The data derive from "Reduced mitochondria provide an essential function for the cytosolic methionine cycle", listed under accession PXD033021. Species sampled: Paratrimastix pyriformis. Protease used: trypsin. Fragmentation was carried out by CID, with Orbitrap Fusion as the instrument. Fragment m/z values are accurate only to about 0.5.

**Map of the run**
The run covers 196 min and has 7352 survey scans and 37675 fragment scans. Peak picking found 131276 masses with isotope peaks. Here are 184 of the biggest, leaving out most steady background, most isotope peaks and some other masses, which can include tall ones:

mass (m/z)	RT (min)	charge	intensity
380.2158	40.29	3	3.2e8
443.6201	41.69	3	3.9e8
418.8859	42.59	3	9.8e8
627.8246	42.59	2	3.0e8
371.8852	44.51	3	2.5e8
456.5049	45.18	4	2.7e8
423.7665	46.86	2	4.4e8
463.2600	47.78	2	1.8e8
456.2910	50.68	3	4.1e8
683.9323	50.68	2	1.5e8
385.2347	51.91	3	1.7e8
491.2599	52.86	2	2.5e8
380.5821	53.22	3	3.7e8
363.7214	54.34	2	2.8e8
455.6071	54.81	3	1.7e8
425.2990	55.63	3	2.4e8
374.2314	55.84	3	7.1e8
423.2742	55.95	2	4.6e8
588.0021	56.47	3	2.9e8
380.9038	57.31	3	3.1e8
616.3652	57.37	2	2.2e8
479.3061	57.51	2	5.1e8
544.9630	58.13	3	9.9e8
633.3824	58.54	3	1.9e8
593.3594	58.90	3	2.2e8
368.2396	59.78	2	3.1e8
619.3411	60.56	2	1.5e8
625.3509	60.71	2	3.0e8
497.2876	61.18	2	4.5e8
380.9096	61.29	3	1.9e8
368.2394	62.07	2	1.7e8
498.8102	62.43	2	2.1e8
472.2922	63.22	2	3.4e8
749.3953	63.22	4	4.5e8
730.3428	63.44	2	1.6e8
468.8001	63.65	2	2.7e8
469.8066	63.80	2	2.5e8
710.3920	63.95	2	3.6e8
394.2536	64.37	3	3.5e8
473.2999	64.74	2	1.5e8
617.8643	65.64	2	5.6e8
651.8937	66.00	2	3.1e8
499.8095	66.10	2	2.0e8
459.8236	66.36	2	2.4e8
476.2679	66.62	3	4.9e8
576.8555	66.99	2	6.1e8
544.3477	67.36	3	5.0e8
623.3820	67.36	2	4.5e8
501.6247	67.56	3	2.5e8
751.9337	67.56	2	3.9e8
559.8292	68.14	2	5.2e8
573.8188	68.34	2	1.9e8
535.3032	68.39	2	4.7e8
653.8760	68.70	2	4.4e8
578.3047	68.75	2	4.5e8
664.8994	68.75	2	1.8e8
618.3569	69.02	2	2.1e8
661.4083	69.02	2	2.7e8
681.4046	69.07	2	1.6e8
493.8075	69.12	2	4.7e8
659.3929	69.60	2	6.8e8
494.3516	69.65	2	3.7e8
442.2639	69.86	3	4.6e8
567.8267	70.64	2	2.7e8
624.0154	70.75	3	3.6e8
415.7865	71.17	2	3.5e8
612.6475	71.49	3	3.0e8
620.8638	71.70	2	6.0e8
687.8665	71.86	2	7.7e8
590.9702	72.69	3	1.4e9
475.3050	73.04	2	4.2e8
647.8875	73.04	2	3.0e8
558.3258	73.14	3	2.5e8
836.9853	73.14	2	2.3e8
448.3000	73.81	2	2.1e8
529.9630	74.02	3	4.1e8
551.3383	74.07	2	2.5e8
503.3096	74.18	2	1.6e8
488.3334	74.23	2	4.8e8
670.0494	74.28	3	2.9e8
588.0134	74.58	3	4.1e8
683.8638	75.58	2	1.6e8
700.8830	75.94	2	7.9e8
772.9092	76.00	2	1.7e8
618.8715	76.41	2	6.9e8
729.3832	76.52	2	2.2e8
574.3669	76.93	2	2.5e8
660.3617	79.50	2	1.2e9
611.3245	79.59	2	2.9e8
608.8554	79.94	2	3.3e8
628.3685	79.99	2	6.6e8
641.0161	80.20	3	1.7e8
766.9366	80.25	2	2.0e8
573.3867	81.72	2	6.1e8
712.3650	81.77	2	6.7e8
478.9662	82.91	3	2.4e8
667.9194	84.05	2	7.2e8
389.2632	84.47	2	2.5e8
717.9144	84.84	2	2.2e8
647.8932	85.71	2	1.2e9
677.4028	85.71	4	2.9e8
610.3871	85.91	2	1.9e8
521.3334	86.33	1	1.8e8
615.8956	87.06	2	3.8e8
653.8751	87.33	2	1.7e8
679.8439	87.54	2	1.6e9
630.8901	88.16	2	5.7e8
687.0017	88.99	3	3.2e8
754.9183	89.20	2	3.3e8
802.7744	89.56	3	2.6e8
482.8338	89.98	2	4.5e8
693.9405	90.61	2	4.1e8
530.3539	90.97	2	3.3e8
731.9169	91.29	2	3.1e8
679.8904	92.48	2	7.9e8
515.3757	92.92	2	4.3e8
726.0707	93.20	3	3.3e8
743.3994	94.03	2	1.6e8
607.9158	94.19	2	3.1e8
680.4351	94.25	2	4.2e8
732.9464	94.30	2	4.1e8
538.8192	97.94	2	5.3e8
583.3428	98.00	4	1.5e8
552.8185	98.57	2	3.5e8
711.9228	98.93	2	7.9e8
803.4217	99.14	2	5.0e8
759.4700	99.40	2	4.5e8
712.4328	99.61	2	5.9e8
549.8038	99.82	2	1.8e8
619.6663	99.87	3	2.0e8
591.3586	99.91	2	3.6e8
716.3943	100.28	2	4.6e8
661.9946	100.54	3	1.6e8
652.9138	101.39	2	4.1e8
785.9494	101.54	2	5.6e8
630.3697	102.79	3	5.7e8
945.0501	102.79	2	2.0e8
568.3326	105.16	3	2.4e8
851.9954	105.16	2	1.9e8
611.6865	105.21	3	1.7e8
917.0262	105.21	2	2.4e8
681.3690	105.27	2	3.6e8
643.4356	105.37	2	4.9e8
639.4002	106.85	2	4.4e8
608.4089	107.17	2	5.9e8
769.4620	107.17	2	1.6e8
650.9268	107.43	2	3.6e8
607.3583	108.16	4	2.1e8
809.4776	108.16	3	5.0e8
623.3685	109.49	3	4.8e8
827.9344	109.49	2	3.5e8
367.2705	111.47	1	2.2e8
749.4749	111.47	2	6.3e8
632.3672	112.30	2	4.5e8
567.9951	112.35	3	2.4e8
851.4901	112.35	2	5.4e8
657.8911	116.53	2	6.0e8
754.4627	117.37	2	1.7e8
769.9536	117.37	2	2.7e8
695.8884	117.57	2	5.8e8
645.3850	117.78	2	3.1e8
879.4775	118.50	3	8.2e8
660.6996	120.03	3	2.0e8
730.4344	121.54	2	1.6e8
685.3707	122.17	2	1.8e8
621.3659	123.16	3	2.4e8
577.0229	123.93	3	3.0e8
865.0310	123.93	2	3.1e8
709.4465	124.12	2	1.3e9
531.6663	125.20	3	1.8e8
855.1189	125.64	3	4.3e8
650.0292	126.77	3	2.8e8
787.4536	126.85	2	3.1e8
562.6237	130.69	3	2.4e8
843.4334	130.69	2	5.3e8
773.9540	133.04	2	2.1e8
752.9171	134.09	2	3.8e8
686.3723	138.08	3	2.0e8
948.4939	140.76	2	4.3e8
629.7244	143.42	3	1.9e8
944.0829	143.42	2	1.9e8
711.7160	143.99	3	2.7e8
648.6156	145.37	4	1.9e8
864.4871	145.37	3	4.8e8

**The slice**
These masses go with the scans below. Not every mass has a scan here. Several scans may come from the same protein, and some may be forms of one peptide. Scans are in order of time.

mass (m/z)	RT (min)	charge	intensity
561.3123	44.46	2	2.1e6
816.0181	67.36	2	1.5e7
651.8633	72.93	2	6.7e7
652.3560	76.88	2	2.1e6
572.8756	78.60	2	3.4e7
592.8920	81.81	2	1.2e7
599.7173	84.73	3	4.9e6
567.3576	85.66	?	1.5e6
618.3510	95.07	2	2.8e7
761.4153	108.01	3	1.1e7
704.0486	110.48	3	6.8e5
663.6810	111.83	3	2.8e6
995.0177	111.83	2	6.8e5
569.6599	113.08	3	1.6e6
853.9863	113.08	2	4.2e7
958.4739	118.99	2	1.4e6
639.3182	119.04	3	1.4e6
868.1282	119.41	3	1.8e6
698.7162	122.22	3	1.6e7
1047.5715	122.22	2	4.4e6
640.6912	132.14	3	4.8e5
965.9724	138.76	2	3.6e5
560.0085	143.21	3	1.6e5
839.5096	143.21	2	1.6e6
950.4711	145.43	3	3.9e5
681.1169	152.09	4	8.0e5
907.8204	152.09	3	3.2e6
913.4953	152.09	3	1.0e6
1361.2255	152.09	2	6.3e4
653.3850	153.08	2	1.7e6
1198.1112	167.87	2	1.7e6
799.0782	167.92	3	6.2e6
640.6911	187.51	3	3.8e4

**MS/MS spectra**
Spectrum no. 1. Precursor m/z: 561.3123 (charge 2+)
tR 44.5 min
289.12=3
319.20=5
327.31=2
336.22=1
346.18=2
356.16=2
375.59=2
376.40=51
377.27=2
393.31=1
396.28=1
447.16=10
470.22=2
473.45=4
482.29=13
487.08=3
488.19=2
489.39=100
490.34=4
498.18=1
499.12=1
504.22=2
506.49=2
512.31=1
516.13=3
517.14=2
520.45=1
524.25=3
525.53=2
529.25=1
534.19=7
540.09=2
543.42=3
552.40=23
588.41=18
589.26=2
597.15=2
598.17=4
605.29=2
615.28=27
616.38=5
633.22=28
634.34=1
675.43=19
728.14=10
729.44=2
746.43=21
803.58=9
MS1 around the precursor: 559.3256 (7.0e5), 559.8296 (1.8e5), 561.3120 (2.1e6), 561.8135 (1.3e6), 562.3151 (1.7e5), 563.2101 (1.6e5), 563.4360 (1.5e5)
Best candidate: TGC(cam)QSVIK(tmt)
Match confidence: almost certain
From: Narbonolide/10-deoxymethynolide synthase PikA1 (PAPYR_8948, A0ABQ8U9J5)
Ions assigned:
319.20 → b3
376.40 → y1
377.27 → y1 isotope
447.16 → b4
482.29 → y6++
489.39 → y2
490.34 → y2 isotope
516.13 → b5-H2O
534.19 → b5
552.40 → p-H2O++
588.41 → y3
589.26 → y3 isotope
615.28 → b6-H2O
633.22 → b6
634.34 → b6 isotope
675.43 → y4
729.44 → b7-NH3
746.43 → b7
803.58 → y5

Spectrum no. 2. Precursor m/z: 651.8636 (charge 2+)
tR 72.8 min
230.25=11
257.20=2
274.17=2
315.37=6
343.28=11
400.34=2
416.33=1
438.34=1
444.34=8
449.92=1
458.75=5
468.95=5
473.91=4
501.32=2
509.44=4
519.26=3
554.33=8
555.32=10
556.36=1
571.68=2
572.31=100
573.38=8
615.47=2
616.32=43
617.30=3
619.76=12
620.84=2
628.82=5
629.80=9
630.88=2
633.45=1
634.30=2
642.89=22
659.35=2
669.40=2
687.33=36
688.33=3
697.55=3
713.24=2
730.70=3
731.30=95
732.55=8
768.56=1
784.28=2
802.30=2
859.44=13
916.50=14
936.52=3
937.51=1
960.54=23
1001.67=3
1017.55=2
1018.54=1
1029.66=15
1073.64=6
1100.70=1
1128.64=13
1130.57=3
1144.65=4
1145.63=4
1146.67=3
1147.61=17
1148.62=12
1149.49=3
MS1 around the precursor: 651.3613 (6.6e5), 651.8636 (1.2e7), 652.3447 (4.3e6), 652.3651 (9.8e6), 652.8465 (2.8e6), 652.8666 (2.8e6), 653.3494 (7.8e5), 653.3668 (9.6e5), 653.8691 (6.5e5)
Best candidate: (tmt)-LTGDDQGIVR
Match confidence: almost certain
From: Narbonolide/10-deoxymethynolide synthase PikA1 (PAPYR_8948, A0ABQ8U9J5)
Ions assigned:
257.20 → y2-NH3
274.17 → y2
315.37 → a1
343.28 → b1
416.33 → a2
444.34 → y4 or b2
501.32 → b3
554.33 → y5-H2O
555.32 → y5-NH3
556.36 → y5-NH3 isotope
572.31 → y5
573.38 → y5 isotope
616.32 → b4
617.30 → b4 isotope
642.89 → p-H2O++
669.40 → y6-H2O
687.33 → y6
688.33 → y6 isotope
731.30 → b5
859.44 → y8 or b6
916.50 → b7
960.54 → y9
1001.67 → a8
1029.66 → b8
1128.64 → b9

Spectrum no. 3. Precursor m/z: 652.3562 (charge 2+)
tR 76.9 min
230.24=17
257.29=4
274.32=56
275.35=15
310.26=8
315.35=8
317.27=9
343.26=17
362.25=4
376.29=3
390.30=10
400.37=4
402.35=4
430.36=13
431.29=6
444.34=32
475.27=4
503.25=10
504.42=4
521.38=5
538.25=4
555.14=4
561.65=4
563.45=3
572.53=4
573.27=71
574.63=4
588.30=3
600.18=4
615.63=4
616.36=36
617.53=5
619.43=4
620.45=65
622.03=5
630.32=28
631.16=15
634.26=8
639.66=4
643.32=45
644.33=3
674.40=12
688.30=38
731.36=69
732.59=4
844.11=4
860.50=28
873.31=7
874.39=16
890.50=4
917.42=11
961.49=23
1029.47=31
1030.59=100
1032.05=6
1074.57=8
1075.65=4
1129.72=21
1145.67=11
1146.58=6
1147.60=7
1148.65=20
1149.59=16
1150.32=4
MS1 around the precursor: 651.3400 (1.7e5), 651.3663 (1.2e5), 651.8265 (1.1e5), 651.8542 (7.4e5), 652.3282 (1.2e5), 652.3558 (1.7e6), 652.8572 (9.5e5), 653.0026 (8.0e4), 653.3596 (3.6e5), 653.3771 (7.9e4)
Compared with scan 2, the neutral mass is about 0.99 Da heavier. Shared peaks include that scan's b1, b4, b5 and y2.
Best candidate: (tmt)-LTGDDQ(deam)GIVR
Match confidence: highly likely
From: Narbonolide/10-deoxymethynolide synthase PikA1 (PAPYR_8948, A0ABQ8U9J5)
Ions assigned:
257.29 → y2-NH3
274.32 → y2
315.35 → a1
343.26 → b1
402.35 → y7++
444.34 → y4 or b2
573.27 → y5
588.30 → a4
616.36 → b4
617.53 → b4 isotope
643.32 → p-H2O++
688.30 → y6
731.36 → b5
860.50 → b6 or y8
917.42 → b7
961.49 → y9
1030.59 → b8
1129.72 → b9

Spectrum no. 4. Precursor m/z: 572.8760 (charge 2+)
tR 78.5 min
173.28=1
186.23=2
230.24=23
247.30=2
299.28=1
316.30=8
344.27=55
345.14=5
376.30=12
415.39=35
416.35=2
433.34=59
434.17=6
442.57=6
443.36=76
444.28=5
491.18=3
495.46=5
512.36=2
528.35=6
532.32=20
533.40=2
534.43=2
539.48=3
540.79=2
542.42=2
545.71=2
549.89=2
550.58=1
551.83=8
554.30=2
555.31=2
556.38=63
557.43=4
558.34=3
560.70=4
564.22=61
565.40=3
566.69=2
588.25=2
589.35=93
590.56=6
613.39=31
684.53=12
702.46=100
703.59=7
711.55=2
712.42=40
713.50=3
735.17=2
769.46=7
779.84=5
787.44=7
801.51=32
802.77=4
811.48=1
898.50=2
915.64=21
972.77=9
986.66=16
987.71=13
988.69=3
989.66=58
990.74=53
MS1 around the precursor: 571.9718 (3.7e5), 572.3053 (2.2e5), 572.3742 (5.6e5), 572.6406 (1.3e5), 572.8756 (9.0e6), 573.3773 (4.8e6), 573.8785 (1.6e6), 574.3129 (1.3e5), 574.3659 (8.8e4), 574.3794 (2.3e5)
Best candidate: (tmt)-NVLGVGK(tmt)
Match confidence: almost certain
From: Narbonolide/10-deoxymethynolide synthase PikA1 (PAPYR_8948, A0ABQ8U9J5)
Ions assigned:
316.30 → a1
344.27 → b1
376.30 → y1
415.39 → a2 or y2-H2O
433.34 → y2
434.17 → y2 isotope
443.36 → b2
444.28 → b2 isotope
528.35 → a3
532.32 → y3
533.40 → y3 isotope
539.48 → b3-NH3
556.38 → b3
557.43 → b3 isotope
564.22 → p-H2O++
589.35 → y4
613.39 → b4
684.53 → a5 or y5-H2O
702.46 → y5
703.59 → y5 isotope
712.42 → b5
713.50 → b5 isotope
769.46 → b6
801.51 → y6

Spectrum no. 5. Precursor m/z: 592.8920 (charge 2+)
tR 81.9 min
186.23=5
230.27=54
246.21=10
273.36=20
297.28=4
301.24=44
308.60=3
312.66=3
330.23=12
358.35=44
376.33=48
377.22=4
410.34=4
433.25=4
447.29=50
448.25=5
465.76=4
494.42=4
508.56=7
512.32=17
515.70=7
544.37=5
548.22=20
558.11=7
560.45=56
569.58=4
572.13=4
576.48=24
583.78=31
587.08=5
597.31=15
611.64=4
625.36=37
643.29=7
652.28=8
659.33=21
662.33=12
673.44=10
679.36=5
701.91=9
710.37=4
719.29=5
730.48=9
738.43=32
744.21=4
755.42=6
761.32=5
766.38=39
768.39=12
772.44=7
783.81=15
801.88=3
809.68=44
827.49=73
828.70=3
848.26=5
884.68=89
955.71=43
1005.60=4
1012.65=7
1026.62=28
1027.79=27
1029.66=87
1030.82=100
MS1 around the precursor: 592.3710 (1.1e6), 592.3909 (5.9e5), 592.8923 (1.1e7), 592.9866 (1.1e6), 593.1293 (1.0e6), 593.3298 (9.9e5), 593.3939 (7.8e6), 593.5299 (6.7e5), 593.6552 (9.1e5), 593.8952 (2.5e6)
Best candidate: (tmt)-AGPGLLAK(tmt)
Match confidence: almost certain
From: Narbonolide/10-deoxymethynolide synthase PikA1 (PAPYR_8948, A0ABQ8U9J5)
Ions assigned:
273.36 → a1
301.24 → b1
330.23 → a2
358.35 → b2
376.33 → y1
377.22 → y1 isotope
447.29 → y2
448.25 → y2 isotope
494.42 → b4-H2O
512.32 → b4
560.45 → y3
583.78 → p-H2O++
625.36 → b5
673.44 → y4
730.48 → y5
738.43 → b6
809.68 → b7
827.49 → y6
884.68 → y7

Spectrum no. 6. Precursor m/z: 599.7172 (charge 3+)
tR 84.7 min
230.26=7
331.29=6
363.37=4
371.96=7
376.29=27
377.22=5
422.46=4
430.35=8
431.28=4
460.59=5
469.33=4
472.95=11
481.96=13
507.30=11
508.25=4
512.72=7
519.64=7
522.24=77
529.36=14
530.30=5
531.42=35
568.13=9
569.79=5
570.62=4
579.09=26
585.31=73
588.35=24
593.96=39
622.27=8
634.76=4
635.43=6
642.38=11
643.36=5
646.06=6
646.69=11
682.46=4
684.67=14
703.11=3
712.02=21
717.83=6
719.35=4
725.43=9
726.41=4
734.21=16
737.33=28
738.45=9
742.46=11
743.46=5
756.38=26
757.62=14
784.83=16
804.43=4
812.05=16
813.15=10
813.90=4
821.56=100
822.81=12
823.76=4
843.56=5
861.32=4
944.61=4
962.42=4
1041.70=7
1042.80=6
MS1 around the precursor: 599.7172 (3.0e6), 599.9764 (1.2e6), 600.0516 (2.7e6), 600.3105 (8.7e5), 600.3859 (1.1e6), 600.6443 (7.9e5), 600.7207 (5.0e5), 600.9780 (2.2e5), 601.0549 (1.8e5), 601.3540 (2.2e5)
Best candidate: (tmt)-TVVLNPTTPLK(tmt)R
Match confidence: almost certain
From: Narbonolide/10-deoxymethynolide synthase PikA1 (PAPYR_8948, A0ABQ8U9J5)
Ions assigned:
331.29 → b1
430.35 → b2
472.95 → y6++
529.36 → b3
530.30 → b3 isotope
593.96 → p-H2O+++
634.76 → y9++
642.38 → b4
643.36 → b4 isotope
684.67 → y10++
734.21 → y11++
742.46 → y4
743.46 → y4 isotope
756.38 → b5
812.05 → b11++
843.56 → y5
944.61 → y6
1041.70 → y7

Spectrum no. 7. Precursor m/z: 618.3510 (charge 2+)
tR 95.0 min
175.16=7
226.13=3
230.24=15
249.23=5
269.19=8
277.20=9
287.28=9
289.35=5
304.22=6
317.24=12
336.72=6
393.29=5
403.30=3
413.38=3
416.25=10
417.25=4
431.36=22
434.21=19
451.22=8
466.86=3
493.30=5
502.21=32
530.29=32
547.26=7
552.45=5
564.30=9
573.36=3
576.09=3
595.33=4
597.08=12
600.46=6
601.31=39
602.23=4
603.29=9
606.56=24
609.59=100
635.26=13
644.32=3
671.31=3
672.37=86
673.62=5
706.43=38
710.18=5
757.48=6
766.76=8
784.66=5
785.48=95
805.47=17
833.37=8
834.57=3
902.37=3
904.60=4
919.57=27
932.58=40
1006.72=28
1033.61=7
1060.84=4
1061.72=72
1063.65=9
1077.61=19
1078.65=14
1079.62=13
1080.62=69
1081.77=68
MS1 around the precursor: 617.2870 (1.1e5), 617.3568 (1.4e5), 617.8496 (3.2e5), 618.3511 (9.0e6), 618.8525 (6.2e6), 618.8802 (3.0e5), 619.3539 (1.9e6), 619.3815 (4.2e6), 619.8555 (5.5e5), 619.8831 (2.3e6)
Best candidate: (tmt)-SNVAALFER
Match confidence: almost certain
From: Narbonolide/10-deoxymethynolide synthase PikA1 (PAPYR_8948, A0ABQ8U9J5)
Ions assigned:
175.16 → y1
289.35 → a1
304.22 → y2
317.24 → b1
413.38 → b2-H2O
431.36 → b2
434.21 → y3-NH3
451.22 → y3
502.21 → a3
530.29 → b3
547.26 → y4-NH3
564.30 → y4
573.36 → a4
601.31 → b4
602.23 → b4 isotope
609.59 → p-H2O++
635.26 → y5
672.37 → b5
706.43 → y6
757.48 → a6
785.48 → b6
805.47 → y7
904.60 → a7
919.57 → y8
932.58 → b7
1033.61 → a8
1061.72 → b8

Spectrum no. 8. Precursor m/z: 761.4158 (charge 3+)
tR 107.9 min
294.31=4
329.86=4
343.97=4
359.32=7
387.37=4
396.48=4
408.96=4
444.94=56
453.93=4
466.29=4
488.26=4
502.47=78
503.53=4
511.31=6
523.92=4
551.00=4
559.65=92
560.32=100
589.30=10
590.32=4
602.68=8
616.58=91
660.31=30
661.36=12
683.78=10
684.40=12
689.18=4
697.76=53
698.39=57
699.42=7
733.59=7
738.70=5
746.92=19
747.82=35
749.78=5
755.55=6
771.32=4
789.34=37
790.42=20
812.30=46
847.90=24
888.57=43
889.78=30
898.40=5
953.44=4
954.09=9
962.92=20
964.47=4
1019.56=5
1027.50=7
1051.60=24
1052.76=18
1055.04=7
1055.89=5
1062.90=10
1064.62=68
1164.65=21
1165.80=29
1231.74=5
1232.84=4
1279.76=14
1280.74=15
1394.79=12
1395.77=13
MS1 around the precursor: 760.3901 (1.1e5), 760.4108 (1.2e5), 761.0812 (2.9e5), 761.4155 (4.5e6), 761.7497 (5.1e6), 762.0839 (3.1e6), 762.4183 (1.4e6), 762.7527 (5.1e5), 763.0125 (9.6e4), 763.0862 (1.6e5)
Best candidate: (tmt)-K(tmt)VSDDDLYVEATELAR
Match confidence: almost certain
From: Narbonolide/10-deoxymethynolide synthase PikA1 (PAPYR_8948, A0ABQ8U9J5)
Ions assigned:
294.31 → b1++
343.97 → b2++
359.32 → y3
387.37 → b3++
444.94 → y8++ or b4++
488.26 → y4
502.47 → b5++
559.65 → a1 or b6++
589.30 → y5
590.32 → y5 isotope
616.58 → b7++
660.31 → y6
661.36 → y6 isotope
697.76 → y12++ or b8++
747.82 → b9++
789.34 → y7
790.42 → y7 isotope
812.30 → b10++
847.90 → b11++
888.57 → y8 or b4
962.92 → b13++
1051.60 → y9
1052.76 → y9 isotope
1164.65 → y10
1231.74 → b7
1232.84 → b7 isotope
1279.76 → y11
1394.79 → b8 or y12

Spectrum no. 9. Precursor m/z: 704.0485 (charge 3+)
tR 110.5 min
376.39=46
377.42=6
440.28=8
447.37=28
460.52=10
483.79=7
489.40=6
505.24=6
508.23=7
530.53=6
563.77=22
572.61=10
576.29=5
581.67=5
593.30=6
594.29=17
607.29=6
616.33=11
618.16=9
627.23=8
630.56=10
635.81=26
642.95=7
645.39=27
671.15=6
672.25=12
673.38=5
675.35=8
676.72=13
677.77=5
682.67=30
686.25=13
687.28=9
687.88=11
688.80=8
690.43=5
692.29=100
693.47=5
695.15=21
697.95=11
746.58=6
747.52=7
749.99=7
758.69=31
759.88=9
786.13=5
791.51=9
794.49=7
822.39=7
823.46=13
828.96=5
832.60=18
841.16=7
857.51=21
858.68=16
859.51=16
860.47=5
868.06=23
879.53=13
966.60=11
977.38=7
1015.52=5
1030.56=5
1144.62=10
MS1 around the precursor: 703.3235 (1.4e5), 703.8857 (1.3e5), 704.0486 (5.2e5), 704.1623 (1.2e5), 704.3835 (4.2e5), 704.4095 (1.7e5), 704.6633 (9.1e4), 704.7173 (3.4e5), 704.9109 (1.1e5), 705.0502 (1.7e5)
Best candidate: (tmt)-VGMLQVGTESGLDM(ox)AK(tmt)
Match confidence: almost certain
From: Narbonolide/10-deoxymethynolide synthase PikA1 (PAPYR_8948, A0ABQ8U9J5)
Ions assigned:
376.39 → y1
377.42 → y1 isotope
440.28 → y6++
447.37 → y2
483.79 → y7++
489.40 → a3
594.29 → y3
616.33 → b10++
627.23 → y10++
630.56 → b4
692.29 → b12-H2O++
749.99 → b13-H2O++
758.69 → b13++ or b5
823.46 → b14-H2O++
832.60 → b14++
857.51 → b6
868.06 → b15++
879.53 → y6
966.60 → y7
1015.52 → b8
1144.62 → b9

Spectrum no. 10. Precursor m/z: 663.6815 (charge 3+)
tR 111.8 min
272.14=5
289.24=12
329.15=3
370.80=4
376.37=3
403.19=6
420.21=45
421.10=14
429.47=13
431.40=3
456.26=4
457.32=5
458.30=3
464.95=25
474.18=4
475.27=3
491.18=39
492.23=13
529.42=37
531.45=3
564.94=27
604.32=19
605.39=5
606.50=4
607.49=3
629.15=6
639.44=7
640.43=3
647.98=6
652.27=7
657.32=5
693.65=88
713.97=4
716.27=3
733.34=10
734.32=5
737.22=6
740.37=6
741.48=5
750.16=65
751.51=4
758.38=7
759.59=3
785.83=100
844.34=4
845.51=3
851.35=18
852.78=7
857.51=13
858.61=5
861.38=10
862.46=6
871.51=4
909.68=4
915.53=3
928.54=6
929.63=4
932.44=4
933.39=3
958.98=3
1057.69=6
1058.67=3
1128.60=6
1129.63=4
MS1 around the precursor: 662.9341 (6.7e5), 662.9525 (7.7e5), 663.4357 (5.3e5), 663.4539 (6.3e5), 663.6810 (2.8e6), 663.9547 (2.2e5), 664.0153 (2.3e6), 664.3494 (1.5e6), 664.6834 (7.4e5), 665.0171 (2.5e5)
Best candidate: (tmt)-QVAETVAEAQELAMNR
Match confidence: almost certain
From: Narbonolide/10-deoxymethynolide synthase PikA1 (PAPYR_8948, A0ABQ8U9J5)
Ions assigned:
272.14 → y2-NH3
289.24 → y2
403.19 → y3-NH3
420.21 → y3
421.10 → y3 isotope
457.32 → b2
464.95 → b7++
474.18 → y4-NH3
491.18 → y4
492.23 → y4 isotope
529.42 → b8++
564.94 → b9++
604.32 → y5
605.39 → y5 isotope
639.44 → b4-H2O
657.32 → b4
693.65 → b11++
733.34 → y6
734.32 → y6 isotope
740.37 → b5-H2O
750.16 → b12++
758.38 → b5
785.83 → b13++
844.34 → y7-NH3
851.35 → b14++
857.51 → b6
858.61 → b6 isotope
861.38 → y7
862.46 → y7 isotope
928.54 → b7
932.44 → y8
933.39 → y8 isotope
1057.69 → b8
1058.67 → b8 isotope
1128.60 → b9
1129.63 → b9 isotope

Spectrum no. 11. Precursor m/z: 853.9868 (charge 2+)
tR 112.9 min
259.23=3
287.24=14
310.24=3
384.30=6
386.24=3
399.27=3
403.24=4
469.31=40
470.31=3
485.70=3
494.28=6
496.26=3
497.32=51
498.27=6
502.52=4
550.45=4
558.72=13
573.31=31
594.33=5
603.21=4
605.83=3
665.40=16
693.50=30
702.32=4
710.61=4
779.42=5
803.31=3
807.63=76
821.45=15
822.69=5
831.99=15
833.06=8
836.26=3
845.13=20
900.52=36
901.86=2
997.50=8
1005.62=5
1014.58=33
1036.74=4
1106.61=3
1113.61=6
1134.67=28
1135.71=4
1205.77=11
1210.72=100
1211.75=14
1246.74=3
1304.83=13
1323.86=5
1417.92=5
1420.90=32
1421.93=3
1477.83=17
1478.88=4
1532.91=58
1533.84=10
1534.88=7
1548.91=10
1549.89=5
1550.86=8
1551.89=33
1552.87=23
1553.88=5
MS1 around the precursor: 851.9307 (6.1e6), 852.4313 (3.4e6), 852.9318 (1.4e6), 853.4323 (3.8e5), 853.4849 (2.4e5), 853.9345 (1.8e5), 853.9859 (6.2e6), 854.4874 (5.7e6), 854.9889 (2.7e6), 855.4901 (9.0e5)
Best candidate: (tmt)-GPLPVNPTEAVLDR
Match confidence: almost certain
From: Narbonolide/10-deoxymethynolide synthase PikA1 (PAPYR_8948, A0ABQ8U9J5)
Ions assigned:
259.23 → a1
287.24 → b1
384.30 → b2
386.24 → y3-NH3
403.24 → y3
469.31 → a3
497.32 → b3
498.27 → b3 isotope
573.31 → y5
594.33 → b4
605.83 → y11++
665.40 → a5
693.50 → b5
807.63 → b6
845.13 → p-H2O++
900.52 → y8
997.50 → y9-NH3
1005.62 → b8
1014.58 → y9
1106.61 → a9
1113.61 → y10
1134.67 → b9
1135.71 → b9 isotope
1205.77 → b10
1210.72 → y11
1211.75 → y11 isotope
1304.83 → b11
1323.86 → y12
1417.92 → b12
1420.90 → y13
1421.93 → y13 isotope
1532.91 → b13
1533.84 → b13 isotope

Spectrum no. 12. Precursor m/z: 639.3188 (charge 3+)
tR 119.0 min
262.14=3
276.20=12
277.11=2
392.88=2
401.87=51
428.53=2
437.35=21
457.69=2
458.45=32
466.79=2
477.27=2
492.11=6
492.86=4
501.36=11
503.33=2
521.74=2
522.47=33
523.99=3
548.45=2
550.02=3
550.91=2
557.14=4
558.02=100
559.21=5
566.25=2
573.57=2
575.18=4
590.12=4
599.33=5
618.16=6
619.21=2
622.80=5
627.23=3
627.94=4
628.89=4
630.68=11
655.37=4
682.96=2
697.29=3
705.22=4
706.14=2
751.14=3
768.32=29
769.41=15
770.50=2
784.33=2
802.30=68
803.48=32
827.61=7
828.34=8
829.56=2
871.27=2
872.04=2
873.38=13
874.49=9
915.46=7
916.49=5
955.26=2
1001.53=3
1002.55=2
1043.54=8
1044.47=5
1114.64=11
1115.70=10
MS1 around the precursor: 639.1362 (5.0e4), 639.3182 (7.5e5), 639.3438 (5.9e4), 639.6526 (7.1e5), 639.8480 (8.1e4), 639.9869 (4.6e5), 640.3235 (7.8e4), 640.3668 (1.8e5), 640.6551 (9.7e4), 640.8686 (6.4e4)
Best candidate: (tmt)-DFYLFQAPSDEQAR
Match confidence: almost certain
From: Narbonolide/10-deoxymethynolide synthase PikA1 (PAPYR_8948, A0ABQ8U9J5)
Ions assigned:
401.87 → y7++
437.35 → y8++
458.45 → b5++
501.36 → y9++
503.33 → y4
522.47 → b6++
558.02 → b7++
618.16 → y5
619.21 → y5 isotope
627.23 → a3
655.37 → b3
705.22 → y6
768.32 → b4
769.41 → b4 isotope
784.33 → y7-H2O
802.30 → y7
803.48 → y7 isotope
873.38 → y8
874.49 → y8 isotope
915.46 → b5
916.49 → b5 isotope
1001.53 → y9
1002.55 → y9 isotope
1043.54 → b6
1044.47 → b6 isotope
1114.64 → b7

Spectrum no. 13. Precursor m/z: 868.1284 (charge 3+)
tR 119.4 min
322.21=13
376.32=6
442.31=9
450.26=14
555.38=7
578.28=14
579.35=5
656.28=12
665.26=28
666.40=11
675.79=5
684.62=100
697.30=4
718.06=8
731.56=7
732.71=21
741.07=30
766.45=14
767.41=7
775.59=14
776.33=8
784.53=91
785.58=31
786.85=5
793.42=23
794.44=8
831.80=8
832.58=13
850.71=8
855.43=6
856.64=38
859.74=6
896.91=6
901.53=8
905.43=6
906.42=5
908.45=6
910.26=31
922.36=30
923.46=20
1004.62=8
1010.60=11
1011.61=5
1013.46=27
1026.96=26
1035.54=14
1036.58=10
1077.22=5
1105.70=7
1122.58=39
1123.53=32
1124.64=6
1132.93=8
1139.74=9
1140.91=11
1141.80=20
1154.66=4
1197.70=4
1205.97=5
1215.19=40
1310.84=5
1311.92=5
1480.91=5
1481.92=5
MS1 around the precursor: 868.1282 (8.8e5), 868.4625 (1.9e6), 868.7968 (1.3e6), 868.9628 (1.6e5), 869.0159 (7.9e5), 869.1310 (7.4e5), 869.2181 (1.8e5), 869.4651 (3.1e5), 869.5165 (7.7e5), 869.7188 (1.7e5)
Best candidate: (tmt)-LVLTQPEEGNGLSLEQSQQFR
Match confidence: almost certain
From: Narbonolide/10-deoxymethynolide synthase PikA1 (PAPYR_8948, A0ABQ8U9J5)
Ions assigned:
322.21 → y2
442.31 → b2
450.26 → y3
555.38 → b3
578.28 → y4
579.35 → y4 isotope
656.28 → b10++ or b4
665.26 → y5
666.40 → y5 isotope
684.62 → b11++
732.71 → y13++
741.07 → b12++
766.45 → b5-H2O
775.59 → b13-H2O++
784.53 → b5 or b13++
793.42 → y6
794.44 → y6 isotope
910.26 → y16++
922.36 → y7
923.46 → y7 isotope
1010.60 → b7
1011.61 → b7 isotope
1013.46 → b17++
1035.54 → y8
1036.58 → y8 isotope
1077.22 → b18++
1122.58 → y9
1123.53 → y9 isotope
1139.74 → b8
1310.84 → b10
1311.92 → b10 isotope
1480.91 → b12
1481.92 → b12 isotope

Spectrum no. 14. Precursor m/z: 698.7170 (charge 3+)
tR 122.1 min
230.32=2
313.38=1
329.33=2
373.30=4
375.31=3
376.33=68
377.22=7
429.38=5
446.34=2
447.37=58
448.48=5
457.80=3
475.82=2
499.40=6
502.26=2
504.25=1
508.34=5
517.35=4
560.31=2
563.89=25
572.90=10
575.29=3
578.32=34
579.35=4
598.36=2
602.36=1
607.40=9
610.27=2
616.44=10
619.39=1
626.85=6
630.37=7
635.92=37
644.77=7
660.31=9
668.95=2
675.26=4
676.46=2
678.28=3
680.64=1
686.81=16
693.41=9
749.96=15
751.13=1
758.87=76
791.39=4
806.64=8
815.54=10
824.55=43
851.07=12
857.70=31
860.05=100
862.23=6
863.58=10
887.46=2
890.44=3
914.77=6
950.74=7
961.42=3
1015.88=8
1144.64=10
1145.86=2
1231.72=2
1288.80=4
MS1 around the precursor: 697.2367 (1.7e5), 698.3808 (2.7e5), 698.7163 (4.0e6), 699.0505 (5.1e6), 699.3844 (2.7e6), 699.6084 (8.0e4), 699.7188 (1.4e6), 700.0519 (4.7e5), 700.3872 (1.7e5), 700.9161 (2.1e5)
Relative to scan 9, this peptide measures about 15.99 Da lighter. Recurring here: scan 9's b4, b6, b8, b9, b10++, y1 and y2. Shifted by that mass, divided by the ion's charge: scan 9's b14++ to 824.55, b15++ to 860.05, y3 to 578.32, y6 to 863.58, y7 to 950.74.
Best candidate: (tmt)-VGMLQVGTESGLDMAK(tmt)
Match confidence: almost certain
From: Narbonolide/10-deoxymethynolide synthase PikA1 (PAPYR_8948, A0ABQ8U9J5)
Ions assigned:
329.33 → b1
376.33 → y1
377.22 → y1 isotope
447.37 → y2
448.48 → y2 isotope
475.82 → y7++
508.34 → b8++
517.35 → b3
563.89 → b9-H2O++
572.90 → b9++
578.32 → y3
579.35 → y3 isotope
607.40 → b10-H2O++
616.44 → b10++
630.37 → b4
635.92 → b11-H2O++
660.31 → y11-H2O++ or y11-NH3++
668.95 → y11++
693.41 → y4
749.96 → b13-H2O++
758.87 → b13++
806.64 → y5
815.54 → b14-H2O++
824.55 → b14++
851.07 → b15-H2O++
857.70 → b6
860.05 → b15++
863.58 → y6
914.77 → b7
950.74 → y7
1015.88 → b8
1144.64 → b9
1231.72 → b10
1288.80 → b11

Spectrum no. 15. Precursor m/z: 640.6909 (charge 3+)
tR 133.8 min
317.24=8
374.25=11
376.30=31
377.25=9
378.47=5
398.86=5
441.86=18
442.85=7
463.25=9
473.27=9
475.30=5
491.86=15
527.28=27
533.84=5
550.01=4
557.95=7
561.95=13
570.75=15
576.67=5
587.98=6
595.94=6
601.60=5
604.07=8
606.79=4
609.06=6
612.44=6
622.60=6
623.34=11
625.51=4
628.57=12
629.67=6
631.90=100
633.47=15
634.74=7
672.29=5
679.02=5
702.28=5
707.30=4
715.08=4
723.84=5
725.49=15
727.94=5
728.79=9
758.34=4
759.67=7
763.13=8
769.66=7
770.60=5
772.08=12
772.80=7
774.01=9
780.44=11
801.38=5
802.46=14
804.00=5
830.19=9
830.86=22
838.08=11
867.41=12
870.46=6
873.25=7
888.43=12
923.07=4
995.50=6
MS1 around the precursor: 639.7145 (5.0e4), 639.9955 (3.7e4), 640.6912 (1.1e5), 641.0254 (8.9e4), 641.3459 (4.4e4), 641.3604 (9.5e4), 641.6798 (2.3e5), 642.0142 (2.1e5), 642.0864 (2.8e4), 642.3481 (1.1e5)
Best candidate: (tmt)-AVVLLAEGASFC(cam)VGAAR
Match confidence: highly likely
From: Narbonolide/10-deoxymethynolide synthase PikA1 (PAPYR_8948, A0ABQ8U9J5)
Ions assigned:
317.24 → y3
374.25 → y4
473.27 → y5
491.86 → b8++
527.28 → b9++
561.95 → b10-H2O++
570.75 → b10++
612.44 → b4
633.47 → y6
725.49 → b5
774.01 → b13++
780.44 → y7
802.46 → b14++
838.08 → b15++
867.41 → y8
995.50 → y10

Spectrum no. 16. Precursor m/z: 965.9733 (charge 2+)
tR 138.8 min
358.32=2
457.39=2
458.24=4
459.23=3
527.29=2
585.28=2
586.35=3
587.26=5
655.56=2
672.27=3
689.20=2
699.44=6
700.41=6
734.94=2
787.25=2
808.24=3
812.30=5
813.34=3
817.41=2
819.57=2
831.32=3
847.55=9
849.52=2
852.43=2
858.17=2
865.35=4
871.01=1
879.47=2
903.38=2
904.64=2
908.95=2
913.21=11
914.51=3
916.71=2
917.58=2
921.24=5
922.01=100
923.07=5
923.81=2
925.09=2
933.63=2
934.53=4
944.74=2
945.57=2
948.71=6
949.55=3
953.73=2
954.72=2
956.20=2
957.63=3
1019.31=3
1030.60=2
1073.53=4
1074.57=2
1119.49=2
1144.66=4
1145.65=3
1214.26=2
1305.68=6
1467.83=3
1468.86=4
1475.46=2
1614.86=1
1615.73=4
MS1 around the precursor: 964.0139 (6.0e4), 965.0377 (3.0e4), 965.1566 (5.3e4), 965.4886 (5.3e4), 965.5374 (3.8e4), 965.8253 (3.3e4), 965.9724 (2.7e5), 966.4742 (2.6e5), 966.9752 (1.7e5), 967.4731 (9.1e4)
Best candidate: (tmt)-QVGANLTC(cam)AC(cam)YFNLA
Match confidence: highly likely
From: Narbonolide/10-deoxymethynolide synthase PikA1 (PAPYR_8948, A0ABQ8U9J5)
Ions assigned:
457.39 → b2
699.44 → b5
812.30 → b6
813.34 → b6 isotope
913.21 → b7
1073.53 → b8
1074.57 → b8 isotope
1144.66 → b9
1145.65 → b9 isotope
1467.83 → b11

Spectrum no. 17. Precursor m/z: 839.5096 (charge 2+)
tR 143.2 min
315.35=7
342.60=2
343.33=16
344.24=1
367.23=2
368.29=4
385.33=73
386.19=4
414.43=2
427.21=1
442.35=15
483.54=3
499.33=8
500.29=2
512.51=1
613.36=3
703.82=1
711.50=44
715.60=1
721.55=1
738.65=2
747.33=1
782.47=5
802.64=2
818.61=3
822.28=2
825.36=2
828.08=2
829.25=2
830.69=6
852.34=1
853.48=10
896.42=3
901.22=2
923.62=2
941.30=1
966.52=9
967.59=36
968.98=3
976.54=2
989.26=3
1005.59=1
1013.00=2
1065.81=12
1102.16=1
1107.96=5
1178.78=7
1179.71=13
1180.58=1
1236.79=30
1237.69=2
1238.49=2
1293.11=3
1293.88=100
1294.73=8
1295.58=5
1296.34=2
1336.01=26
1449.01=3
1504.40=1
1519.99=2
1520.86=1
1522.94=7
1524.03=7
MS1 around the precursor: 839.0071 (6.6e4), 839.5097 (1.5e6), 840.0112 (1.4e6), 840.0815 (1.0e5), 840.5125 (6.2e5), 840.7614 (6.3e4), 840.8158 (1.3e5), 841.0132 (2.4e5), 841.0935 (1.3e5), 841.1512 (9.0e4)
Best candidate: (tmt)-LVGPDAALVIDPLR
Match confidence: almost certain
From: Narbonolide/10-deoxymethynolide synthase PikA1 (PAPYR_8948, A0ABQ8U9J5)
Ions assigned:
315.35 → a1
343.33 → b1
367.23 → y3-H2O
368.29 → y3-NH3
385.33 → y3
386.19 → y3 isotope
414.43 → a2
442.35 → b2
499.33 → b3
613.36 → y5
711.50 → b5
782.47 → b6
830.69 → p-H2O++
853.48 → b7
966.52 → b8
967.59 → y9
1065.81 → b9
1178.78 → b10
1179.71 → y11
1180.58 → y11 isotope
1236.79 → y12
1237.69 → y12 isotope
1293.88 → b11
1294.73 → b11 isotope

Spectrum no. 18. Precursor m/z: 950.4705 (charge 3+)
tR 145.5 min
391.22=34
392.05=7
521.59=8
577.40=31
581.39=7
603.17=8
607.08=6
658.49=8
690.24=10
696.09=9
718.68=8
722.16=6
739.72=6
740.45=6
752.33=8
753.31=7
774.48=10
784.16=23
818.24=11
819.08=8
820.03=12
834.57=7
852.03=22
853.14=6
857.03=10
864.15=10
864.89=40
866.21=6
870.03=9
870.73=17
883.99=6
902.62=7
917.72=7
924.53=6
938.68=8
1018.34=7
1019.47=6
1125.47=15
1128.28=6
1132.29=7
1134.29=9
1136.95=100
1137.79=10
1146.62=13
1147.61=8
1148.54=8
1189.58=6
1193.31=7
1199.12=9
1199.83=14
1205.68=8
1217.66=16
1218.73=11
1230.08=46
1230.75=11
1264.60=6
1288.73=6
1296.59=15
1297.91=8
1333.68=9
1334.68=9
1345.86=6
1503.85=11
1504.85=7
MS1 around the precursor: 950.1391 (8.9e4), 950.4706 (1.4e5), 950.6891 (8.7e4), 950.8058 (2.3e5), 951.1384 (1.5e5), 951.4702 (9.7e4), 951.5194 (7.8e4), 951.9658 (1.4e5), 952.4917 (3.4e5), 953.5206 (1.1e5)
Best candidate: (tmt)-LALNTC(cam)C(cam)AAEGLQAQAEQLWSQ(deam)R at M+1
Match confidence: about even
From: Narbonolide/10-deoxymethynolide synthase PikA1 (PAPYR_8948, A0ABQ8U9J5), if the peptide is right
Ions assigned:
391.22 → y3
392.05 → y3 isotope
577.40 → y4
696.09 → b11++
852.03 → b14++
902.62 → b6
1136.95 → b19++
1146.62 → y9
1147.61 → y9 isotope
1217.66 → y10
1218.73 → y10 isotope
1230.08 → b20++
1333.68 → b10
1334.68 → b10 isotope
1503.85 → b12
1504.85 → b12 isotope

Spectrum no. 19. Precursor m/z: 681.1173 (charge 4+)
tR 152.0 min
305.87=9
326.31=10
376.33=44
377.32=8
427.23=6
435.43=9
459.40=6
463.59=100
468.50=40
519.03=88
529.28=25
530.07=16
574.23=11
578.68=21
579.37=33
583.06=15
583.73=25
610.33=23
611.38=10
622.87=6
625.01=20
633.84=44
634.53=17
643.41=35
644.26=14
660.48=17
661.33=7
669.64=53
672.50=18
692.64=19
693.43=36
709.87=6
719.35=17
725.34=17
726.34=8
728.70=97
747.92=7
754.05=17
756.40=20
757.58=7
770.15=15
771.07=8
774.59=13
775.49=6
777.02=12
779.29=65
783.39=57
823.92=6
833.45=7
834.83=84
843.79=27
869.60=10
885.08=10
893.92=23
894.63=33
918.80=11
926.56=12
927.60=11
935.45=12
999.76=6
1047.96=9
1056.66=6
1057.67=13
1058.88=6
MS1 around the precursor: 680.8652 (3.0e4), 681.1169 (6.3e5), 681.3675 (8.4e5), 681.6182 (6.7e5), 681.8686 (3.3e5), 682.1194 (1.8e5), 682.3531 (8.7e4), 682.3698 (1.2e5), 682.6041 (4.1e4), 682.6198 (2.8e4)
Best candidate: (tmt)-VDPSQIGMVEVATETPIDFSK(tmt)
Match confidence: almost certain
From: Narbonolide/10-deoxymethynolide synthase PikA1 (PAPYR_8948, A0ABQ8U9J5)
Ions assigned:
376.33 → y1
377.32 → y1 isotope
468.50 → y6++
519.03 → y7++
610.33 → y3
611.38 → y3 isotope
633.84 → y9++
643.41 → b10++
669.64 → y10++
709.87 → y11-H2O++
719.35 → y11++ or b12-H2O++
725.34 → y4
726.34 → y4 isotope
728.70 → b12++
756.40 → b5
757.58 → b5 isotope
770.15 → b13-H2O++
779.29 → b13++
783.39 → y12++
823.92 → y13-H2O++
833.45 → y13++
843.79 → b14++
869.60 → b6
885.08 → b15-H2O++
893.92 → b15++
926.56 → b7
935.45 → y6
1056.66 → b18++
1057.67 → b8

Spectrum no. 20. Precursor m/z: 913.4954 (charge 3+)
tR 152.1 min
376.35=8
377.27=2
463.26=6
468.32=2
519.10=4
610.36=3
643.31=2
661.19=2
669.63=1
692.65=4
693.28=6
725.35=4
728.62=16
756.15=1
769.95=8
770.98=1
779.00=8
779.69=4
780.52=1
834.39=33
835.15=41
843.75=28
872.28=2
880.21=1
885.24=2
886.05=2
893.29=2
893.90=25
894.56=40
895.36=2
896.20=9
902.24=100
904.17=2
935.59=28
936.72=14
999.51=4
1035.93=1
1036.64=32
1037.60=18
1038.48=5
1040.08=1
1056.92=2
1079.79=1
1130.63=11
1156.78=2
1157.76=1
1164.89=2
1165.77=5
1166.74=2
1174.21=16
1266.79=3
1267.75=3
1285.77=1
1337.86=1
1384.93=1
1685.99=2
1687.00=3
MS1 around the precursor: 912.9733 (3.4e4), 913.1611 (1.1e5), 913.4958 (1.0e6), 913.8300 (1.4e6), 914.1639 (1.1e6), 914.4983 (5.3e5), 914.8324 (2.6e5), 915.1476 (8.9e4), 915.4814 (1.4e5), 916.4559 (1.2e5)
Best candidate: (tmt)-VDPSQIGM(ox)VEVATETPIDFSK(tmt) at M+1
Match confidence: highly likely
From: Narbonolide/10-deoxymethynolide synthase PikA1 (PAPYR_8948, A0ABQ8U9J5)
Ions assigned:
376.35 → y1
377.27 → y1 isotope
463.26 → y2
519.10 → y7++
725.35 → y4
902.24 → b15++
935.59 → y6
936.72 → y6 isotope
1036.64 → y7
1037.60 → y7 isotope
1165.77 → y8
1166.74 → y8 isotope
1266.79 → y9
1267.75 → y9 isotope

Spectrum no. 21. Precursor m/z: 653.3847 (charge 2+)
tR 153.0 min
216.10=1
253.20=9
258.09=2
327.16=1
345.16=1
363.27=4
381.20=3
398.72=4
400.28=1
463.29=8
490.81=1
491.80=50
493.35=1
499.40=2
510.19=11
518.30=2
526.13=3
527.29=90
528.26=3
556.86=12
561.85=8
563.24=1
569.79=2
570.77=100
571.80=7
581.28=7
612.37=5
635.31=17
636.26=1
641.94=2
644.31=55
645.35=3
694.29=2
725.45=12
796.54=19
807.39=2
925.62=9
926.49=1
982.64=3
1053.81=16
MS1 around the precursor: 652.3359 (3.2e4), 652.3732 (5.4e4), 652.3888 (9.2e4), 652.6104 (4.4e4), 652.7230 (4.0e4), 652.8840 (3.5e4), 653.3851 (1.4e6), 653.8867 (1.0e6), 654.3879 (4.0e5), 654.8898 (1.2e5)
Compared with scan 15, the neutral mass is about 614.30 Da lighter. Shared peaks include scan 15's b4 and b5. Shifted by that mass: scan 15's y8 to 253.20 (y2 here), y10 to 381.20 (y4 here).
Best candidate: (tmt)-AVVLLAEGASF
Match confidence: almost certain
From: Narbonolide/10-deoxymethynolide synthase PikA1 (PAPYR_8948, A0ABQ8U9J5)
Ions assigned:
253.20 → y2
363.27 → y4-H2O
381.20 → y4
400.28 → b2
499.40 → b3
510.19 → y5
563.24 → y6-H2O
581.28 → y6
612.37 → b4
644.31 → p-H2O++
694.29 → y7
725.45 → b5
796.54 → b6
807.39 → y8
925.62 → b7
926.49 → b7 isotope
982.64 → b8
1053.81 → b9

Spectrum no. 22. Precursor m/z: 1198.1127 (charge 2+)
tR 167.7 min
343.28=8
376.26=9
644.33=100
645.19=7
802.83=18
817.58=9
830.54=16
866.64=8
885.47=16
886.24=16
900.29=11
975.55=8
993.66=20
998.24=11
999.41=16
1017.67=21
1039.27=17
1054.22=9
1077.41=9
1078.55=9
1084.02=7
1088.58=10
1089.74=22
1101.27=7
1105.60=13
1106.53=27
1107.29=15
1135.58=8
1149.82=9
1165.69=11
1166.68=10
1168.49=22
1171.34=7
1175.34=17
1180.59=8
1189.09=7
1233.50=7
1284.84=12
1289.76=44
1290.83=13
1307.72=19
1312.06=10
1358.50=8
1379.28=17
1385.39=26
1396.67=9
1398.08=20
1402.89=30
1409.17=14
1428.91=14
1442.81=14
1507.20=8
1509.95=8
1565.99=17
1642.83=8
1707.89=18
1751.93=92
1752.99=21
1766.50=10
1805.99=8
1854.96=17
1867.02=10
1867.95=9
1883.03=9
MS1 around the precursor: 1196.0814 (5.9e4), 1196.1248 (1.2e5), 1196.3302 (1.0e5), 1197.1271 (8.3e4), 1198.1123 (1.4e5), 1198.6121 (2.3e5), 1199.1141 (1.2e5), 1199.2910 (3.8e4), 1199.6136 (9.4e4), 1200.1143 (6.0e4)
Best candidate: (tmt)-LWDWYLSNASIEAEEALR
Match confidence: almost certain
From: Narbonolide/10-deoxymethynolide synthase PikA1 (PAPYR_8948, A0ABQ8U9J5)
Ions assigned:
343.28 → b1
644.33 → b3
645.19 → b3 isotope
817.58 → y7
830.54 → b4
975.55 → b5-H2O
993.66 → b5
1017.67 → y9
1078.55 → a6
1088.58 → y10 or b6-H2O
1106.53 → b6
1165.69 → a7
1189.09 → p-H2O++
1289.76 → y12
1307.72 → b8
1402.89 → y13
1565.99 → y14
1707.89 → b12
1751.93 → y15
1752.99 → y15 isotope
1867.02 → y16
1867.95 → y16 isotope

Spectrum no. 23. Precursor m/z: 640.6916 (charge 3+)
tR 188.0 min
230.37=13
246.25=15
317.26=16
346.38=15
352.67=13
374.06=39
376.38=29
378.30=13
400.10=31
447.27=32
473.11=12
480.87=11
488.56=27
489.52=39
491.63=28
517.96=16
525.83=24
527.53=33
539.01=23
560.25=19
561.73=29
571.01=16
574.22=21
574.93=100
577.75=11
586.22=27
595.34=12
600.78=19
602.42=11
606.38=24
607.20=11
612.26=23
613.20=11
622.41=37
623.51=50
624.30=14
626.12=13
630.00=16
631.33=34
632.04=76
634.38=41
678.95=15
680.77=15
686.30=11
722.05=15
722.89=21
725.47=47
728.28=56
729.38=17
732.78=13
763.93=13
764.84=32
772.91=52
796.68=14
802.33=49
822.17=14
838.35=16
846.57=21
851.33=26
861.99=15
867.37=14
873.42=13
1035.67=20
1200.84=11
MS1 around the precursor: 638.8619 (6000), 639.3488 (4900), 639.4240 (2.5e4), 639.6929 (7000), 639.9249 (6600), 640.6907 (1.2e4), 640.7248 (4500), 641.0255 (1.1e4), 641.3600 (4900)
Same precursor as scan 15, but 54 min later. Recurring here: scan 15's b8++, b9++, b10++, b14++, b15++, y4, y5 and y8.
Best candidate: (tmt)-AVVLLAEGASFC(cam)VGAAR
Match confidence: almost certain
From: Narbonolide/10-deoxymethynolide synthase PikA1 (PAPYR_8948, A0ABQ8U9J5)
Ions assigned:
246.25 → y2
317.26 → y3 or y6++
374.06 → y4
400.10 → b2
473.11 → y5
491.63 → b8++
527.53 → b9++
561.73 → b10-H2O++
571.01 → b10++
612.26 → b4
613.20 → b4 isotope
725.47 → b5
764.84 → b13-H2O++
802.33 → b14++
838.35 → b15++
867.37 → y8
873.42 → b16++

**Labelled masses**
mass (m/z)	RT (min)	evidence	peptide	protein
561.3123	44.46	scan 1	TGC(cam)QSVIK(tmt)	Narbonolide/10-deoxymethynolide synthase PikA1 (A0ABQ8U9J5)
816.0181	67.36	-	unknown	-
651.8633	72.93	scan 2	(tmt)-LTGDDQGIVR	Narbonolide/10-deoxymethynolide synthase PikA1 (A0ABQ8U9J5)
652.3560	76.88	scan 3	(tmt)-LTGDDQ(deam)GIVR	Narbonolide/10-deoxymethynolide synthase PikA1 (A0ABQ8U9J5)
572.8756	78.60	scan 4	(tmt)-NVLGVGK(tmt)	Narbonolide/10-deoxymethynolide synthase PikA1 (A0ABQ8U9J5)
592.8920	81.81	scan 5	(tmt)-AGPGLLAK(tmt)	Narbonolide/10-deoxymethynolide synthase PikA1 (A0ABQ8U9J5)
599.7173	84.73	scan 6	(tmt)-TVVLNPTTPLK(tmt)R	Narbonolide/10-deoxymethynolide synthase PikA1 (A0ABQ8U9J5)
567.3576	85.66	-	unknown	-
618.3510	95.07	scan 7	(tmt)-SNVAALFER	Narbonolide/10-deoxymethynolide synthase PikA1 (A0ABQ8U9J5)
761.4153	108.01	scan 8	(tmt)-K(tmt)VSDDDLYVEATELAR	Narbonolide/10-deoxymethynolide synthase PikA1 (A0ABQ8U9J5)
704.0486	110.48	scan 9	(tmt)-VGMLQVGTESGLDM(ox)AK(tmt)	Narbonolide/10-deoxymethynolide synthase PikA1 (A0ABQ8U9J5)
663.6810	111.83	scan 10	(tmt)-QVAETVAEAQELAMNR	Narbonolide/10-deoxymethynolide synthase PikA1 (A0ABQ8U9J5)
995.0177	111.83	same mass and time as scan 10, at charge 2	(tmt)-QVAETVAEAQELAMNR	Narbonolide/10-deoxymethynolide synthase PikA1 (A0ABQ8U9J5)
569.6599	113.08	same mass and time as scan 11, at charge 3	(tmt)-GPLPVNPTEAVLDR	Narbonolide/10-deoxymethynolide synthase PikA1 (A0ABQ8U9J5)
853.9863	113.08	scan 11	(tmt)-GPLPVNPTEAVLDR	Narbonolide/10-deoxymethynolide synthase PikA1 (A0ABQ8U9J5)
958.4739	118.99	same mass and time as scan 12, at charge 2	(tmt)-DFYLFQAPSDEQAR	Narbonolide/10-deoxymethynolide synthase PikA1 (A0ABQ8U9J5)
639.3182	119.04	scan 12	(tmt)-DFYLFQAPSDEQAR	Narbonolide/10-deoxymethynolide synthase PikA1 (A0ABQ8U9J5)
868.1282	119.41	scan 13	(tmt)-LVLTQPEEGNGLSLEQSQQFR	Narbonolide/10-deoxymethynolide synthase PikA1 (A0ABQ8U9J5)
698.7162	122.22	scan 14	(tmt)-VGMLQVGTESGLDMAK(tmt)	Narbonolide/10-deoxymethynolide synthase PikA1 (A0ABQ8U9J5)
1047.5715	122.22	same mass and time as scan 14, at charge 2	(tmt)-VGMLQVGTESGLDMAK(tmt)	Narbonolide/10-deoxymethynolide synthase PikA1 (A0ABQ8U9J5)
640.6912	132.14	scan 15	(tmt)-AVVLLAEGASFC(cam)VGAAR	Narbonolide/10-deoxymethynolide synthase PikA1 (A0ABQ8U9J5)
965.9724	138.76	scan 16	(tmt)-QVGANLTC(cam)AC(cam)YFNLA	Narbonolide/10-deoxymethynolide synthase PikA1 (A0ABQ8U9J5)
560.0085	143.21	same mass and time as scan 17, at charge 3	(tmt)-LVGPDAALVIDPLR	Narbonolide/10-deoxymethynolide synthase PikA1 (A0ABQ8U9J5)
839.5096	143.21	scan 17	(tmt)-LVGPDAALVIDPLR	Narbonolide/10-deoxymethynolide synthase PikA1 (A0ABQ8U9J5)
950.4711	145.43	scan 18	(tmt)-LALNTC(cam)C(cam)AAEGLQAQAEQLWSQ(deam)R at M+1 (uncertain)	Narbonolide/10-deoxymethynolide synthase PikA1 (A0ABQ8U9J5), if the peptide is right
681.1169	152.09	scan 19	(tmt)-VDPSQIGMVEVATETPIDFSK(tmt)	Narbonolide/10-deoxymethynolide synthase PikA1 (A0ABQ8U9J5)
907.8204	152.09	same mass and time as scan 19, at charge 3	(tmt)-VDPSQIGMVEVATETPIDFSK(tmt)	Narbonolide/10-deoxymethynolide synthase PikA1 (A0ABQ8U9J5)
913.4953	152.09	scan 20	(tmt)-VDPSQIGM(ox)VEVATETPIDFSK(tmt) at M+1	Narbonolide/10-deoxymethynolide synthase PikA1 (A0ABQ8U9J5)
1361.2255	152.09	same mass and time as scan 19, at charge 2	(tmt)-VDPSQIGMVEVATETPIDFSK(tmt)	Narbonolide/10-deoxymethynolide synthase PikA1 (A0ABQ8U9J5)
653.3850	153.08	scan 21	(tmt)-AVVLLAEGASF	Narbonolide/10-deoxymethynolide synthase PikA1 (A0ABQ8U9J5)
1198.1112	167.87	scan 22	(tmt)-LWDWYLSNASIEAEEALR	Narbonolide/10-deoxymethynolide synthase PikA1 (A0ABQ8U9J5)
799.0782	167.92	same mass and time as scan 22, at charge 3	(tmt)-LWDWYLSNASIEAEEALR	Narbonolide/10-deoxymethynolide synthase PikA1 (A0ABQ8U9J5)
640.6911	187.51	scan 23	(tmt)-AVVLLAEGASFC(cam)VGAAR	Narbonolide/10-deoxymethynolide synthase PikA1 (A0ABQ8U9J5)

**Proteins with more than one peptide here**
- Scans 1, 2, 3, 4, 5, 6, 7, 8, 9, 10, 11, 12, 13, 14, 15, 16, 17, 19, 20, 21, 22 and 23: 18 peptides of Narbonolide/10-deoxymethynolide synthase PikA1 (PAPYR_8948, A0ABQ8U9J5). These scans cover residues 6401-6431, 6445-6461, 6555-6572, 6578-6593, 6615-6630, 6634-6641, 6773-6788, 6792-6800, 6865-6878, 6926-6933, 6986-7000, 7039-7052, 7172-7190, 7343-7363 and 7509-7522 of its 17079 residues. Scan 18 may belong here too.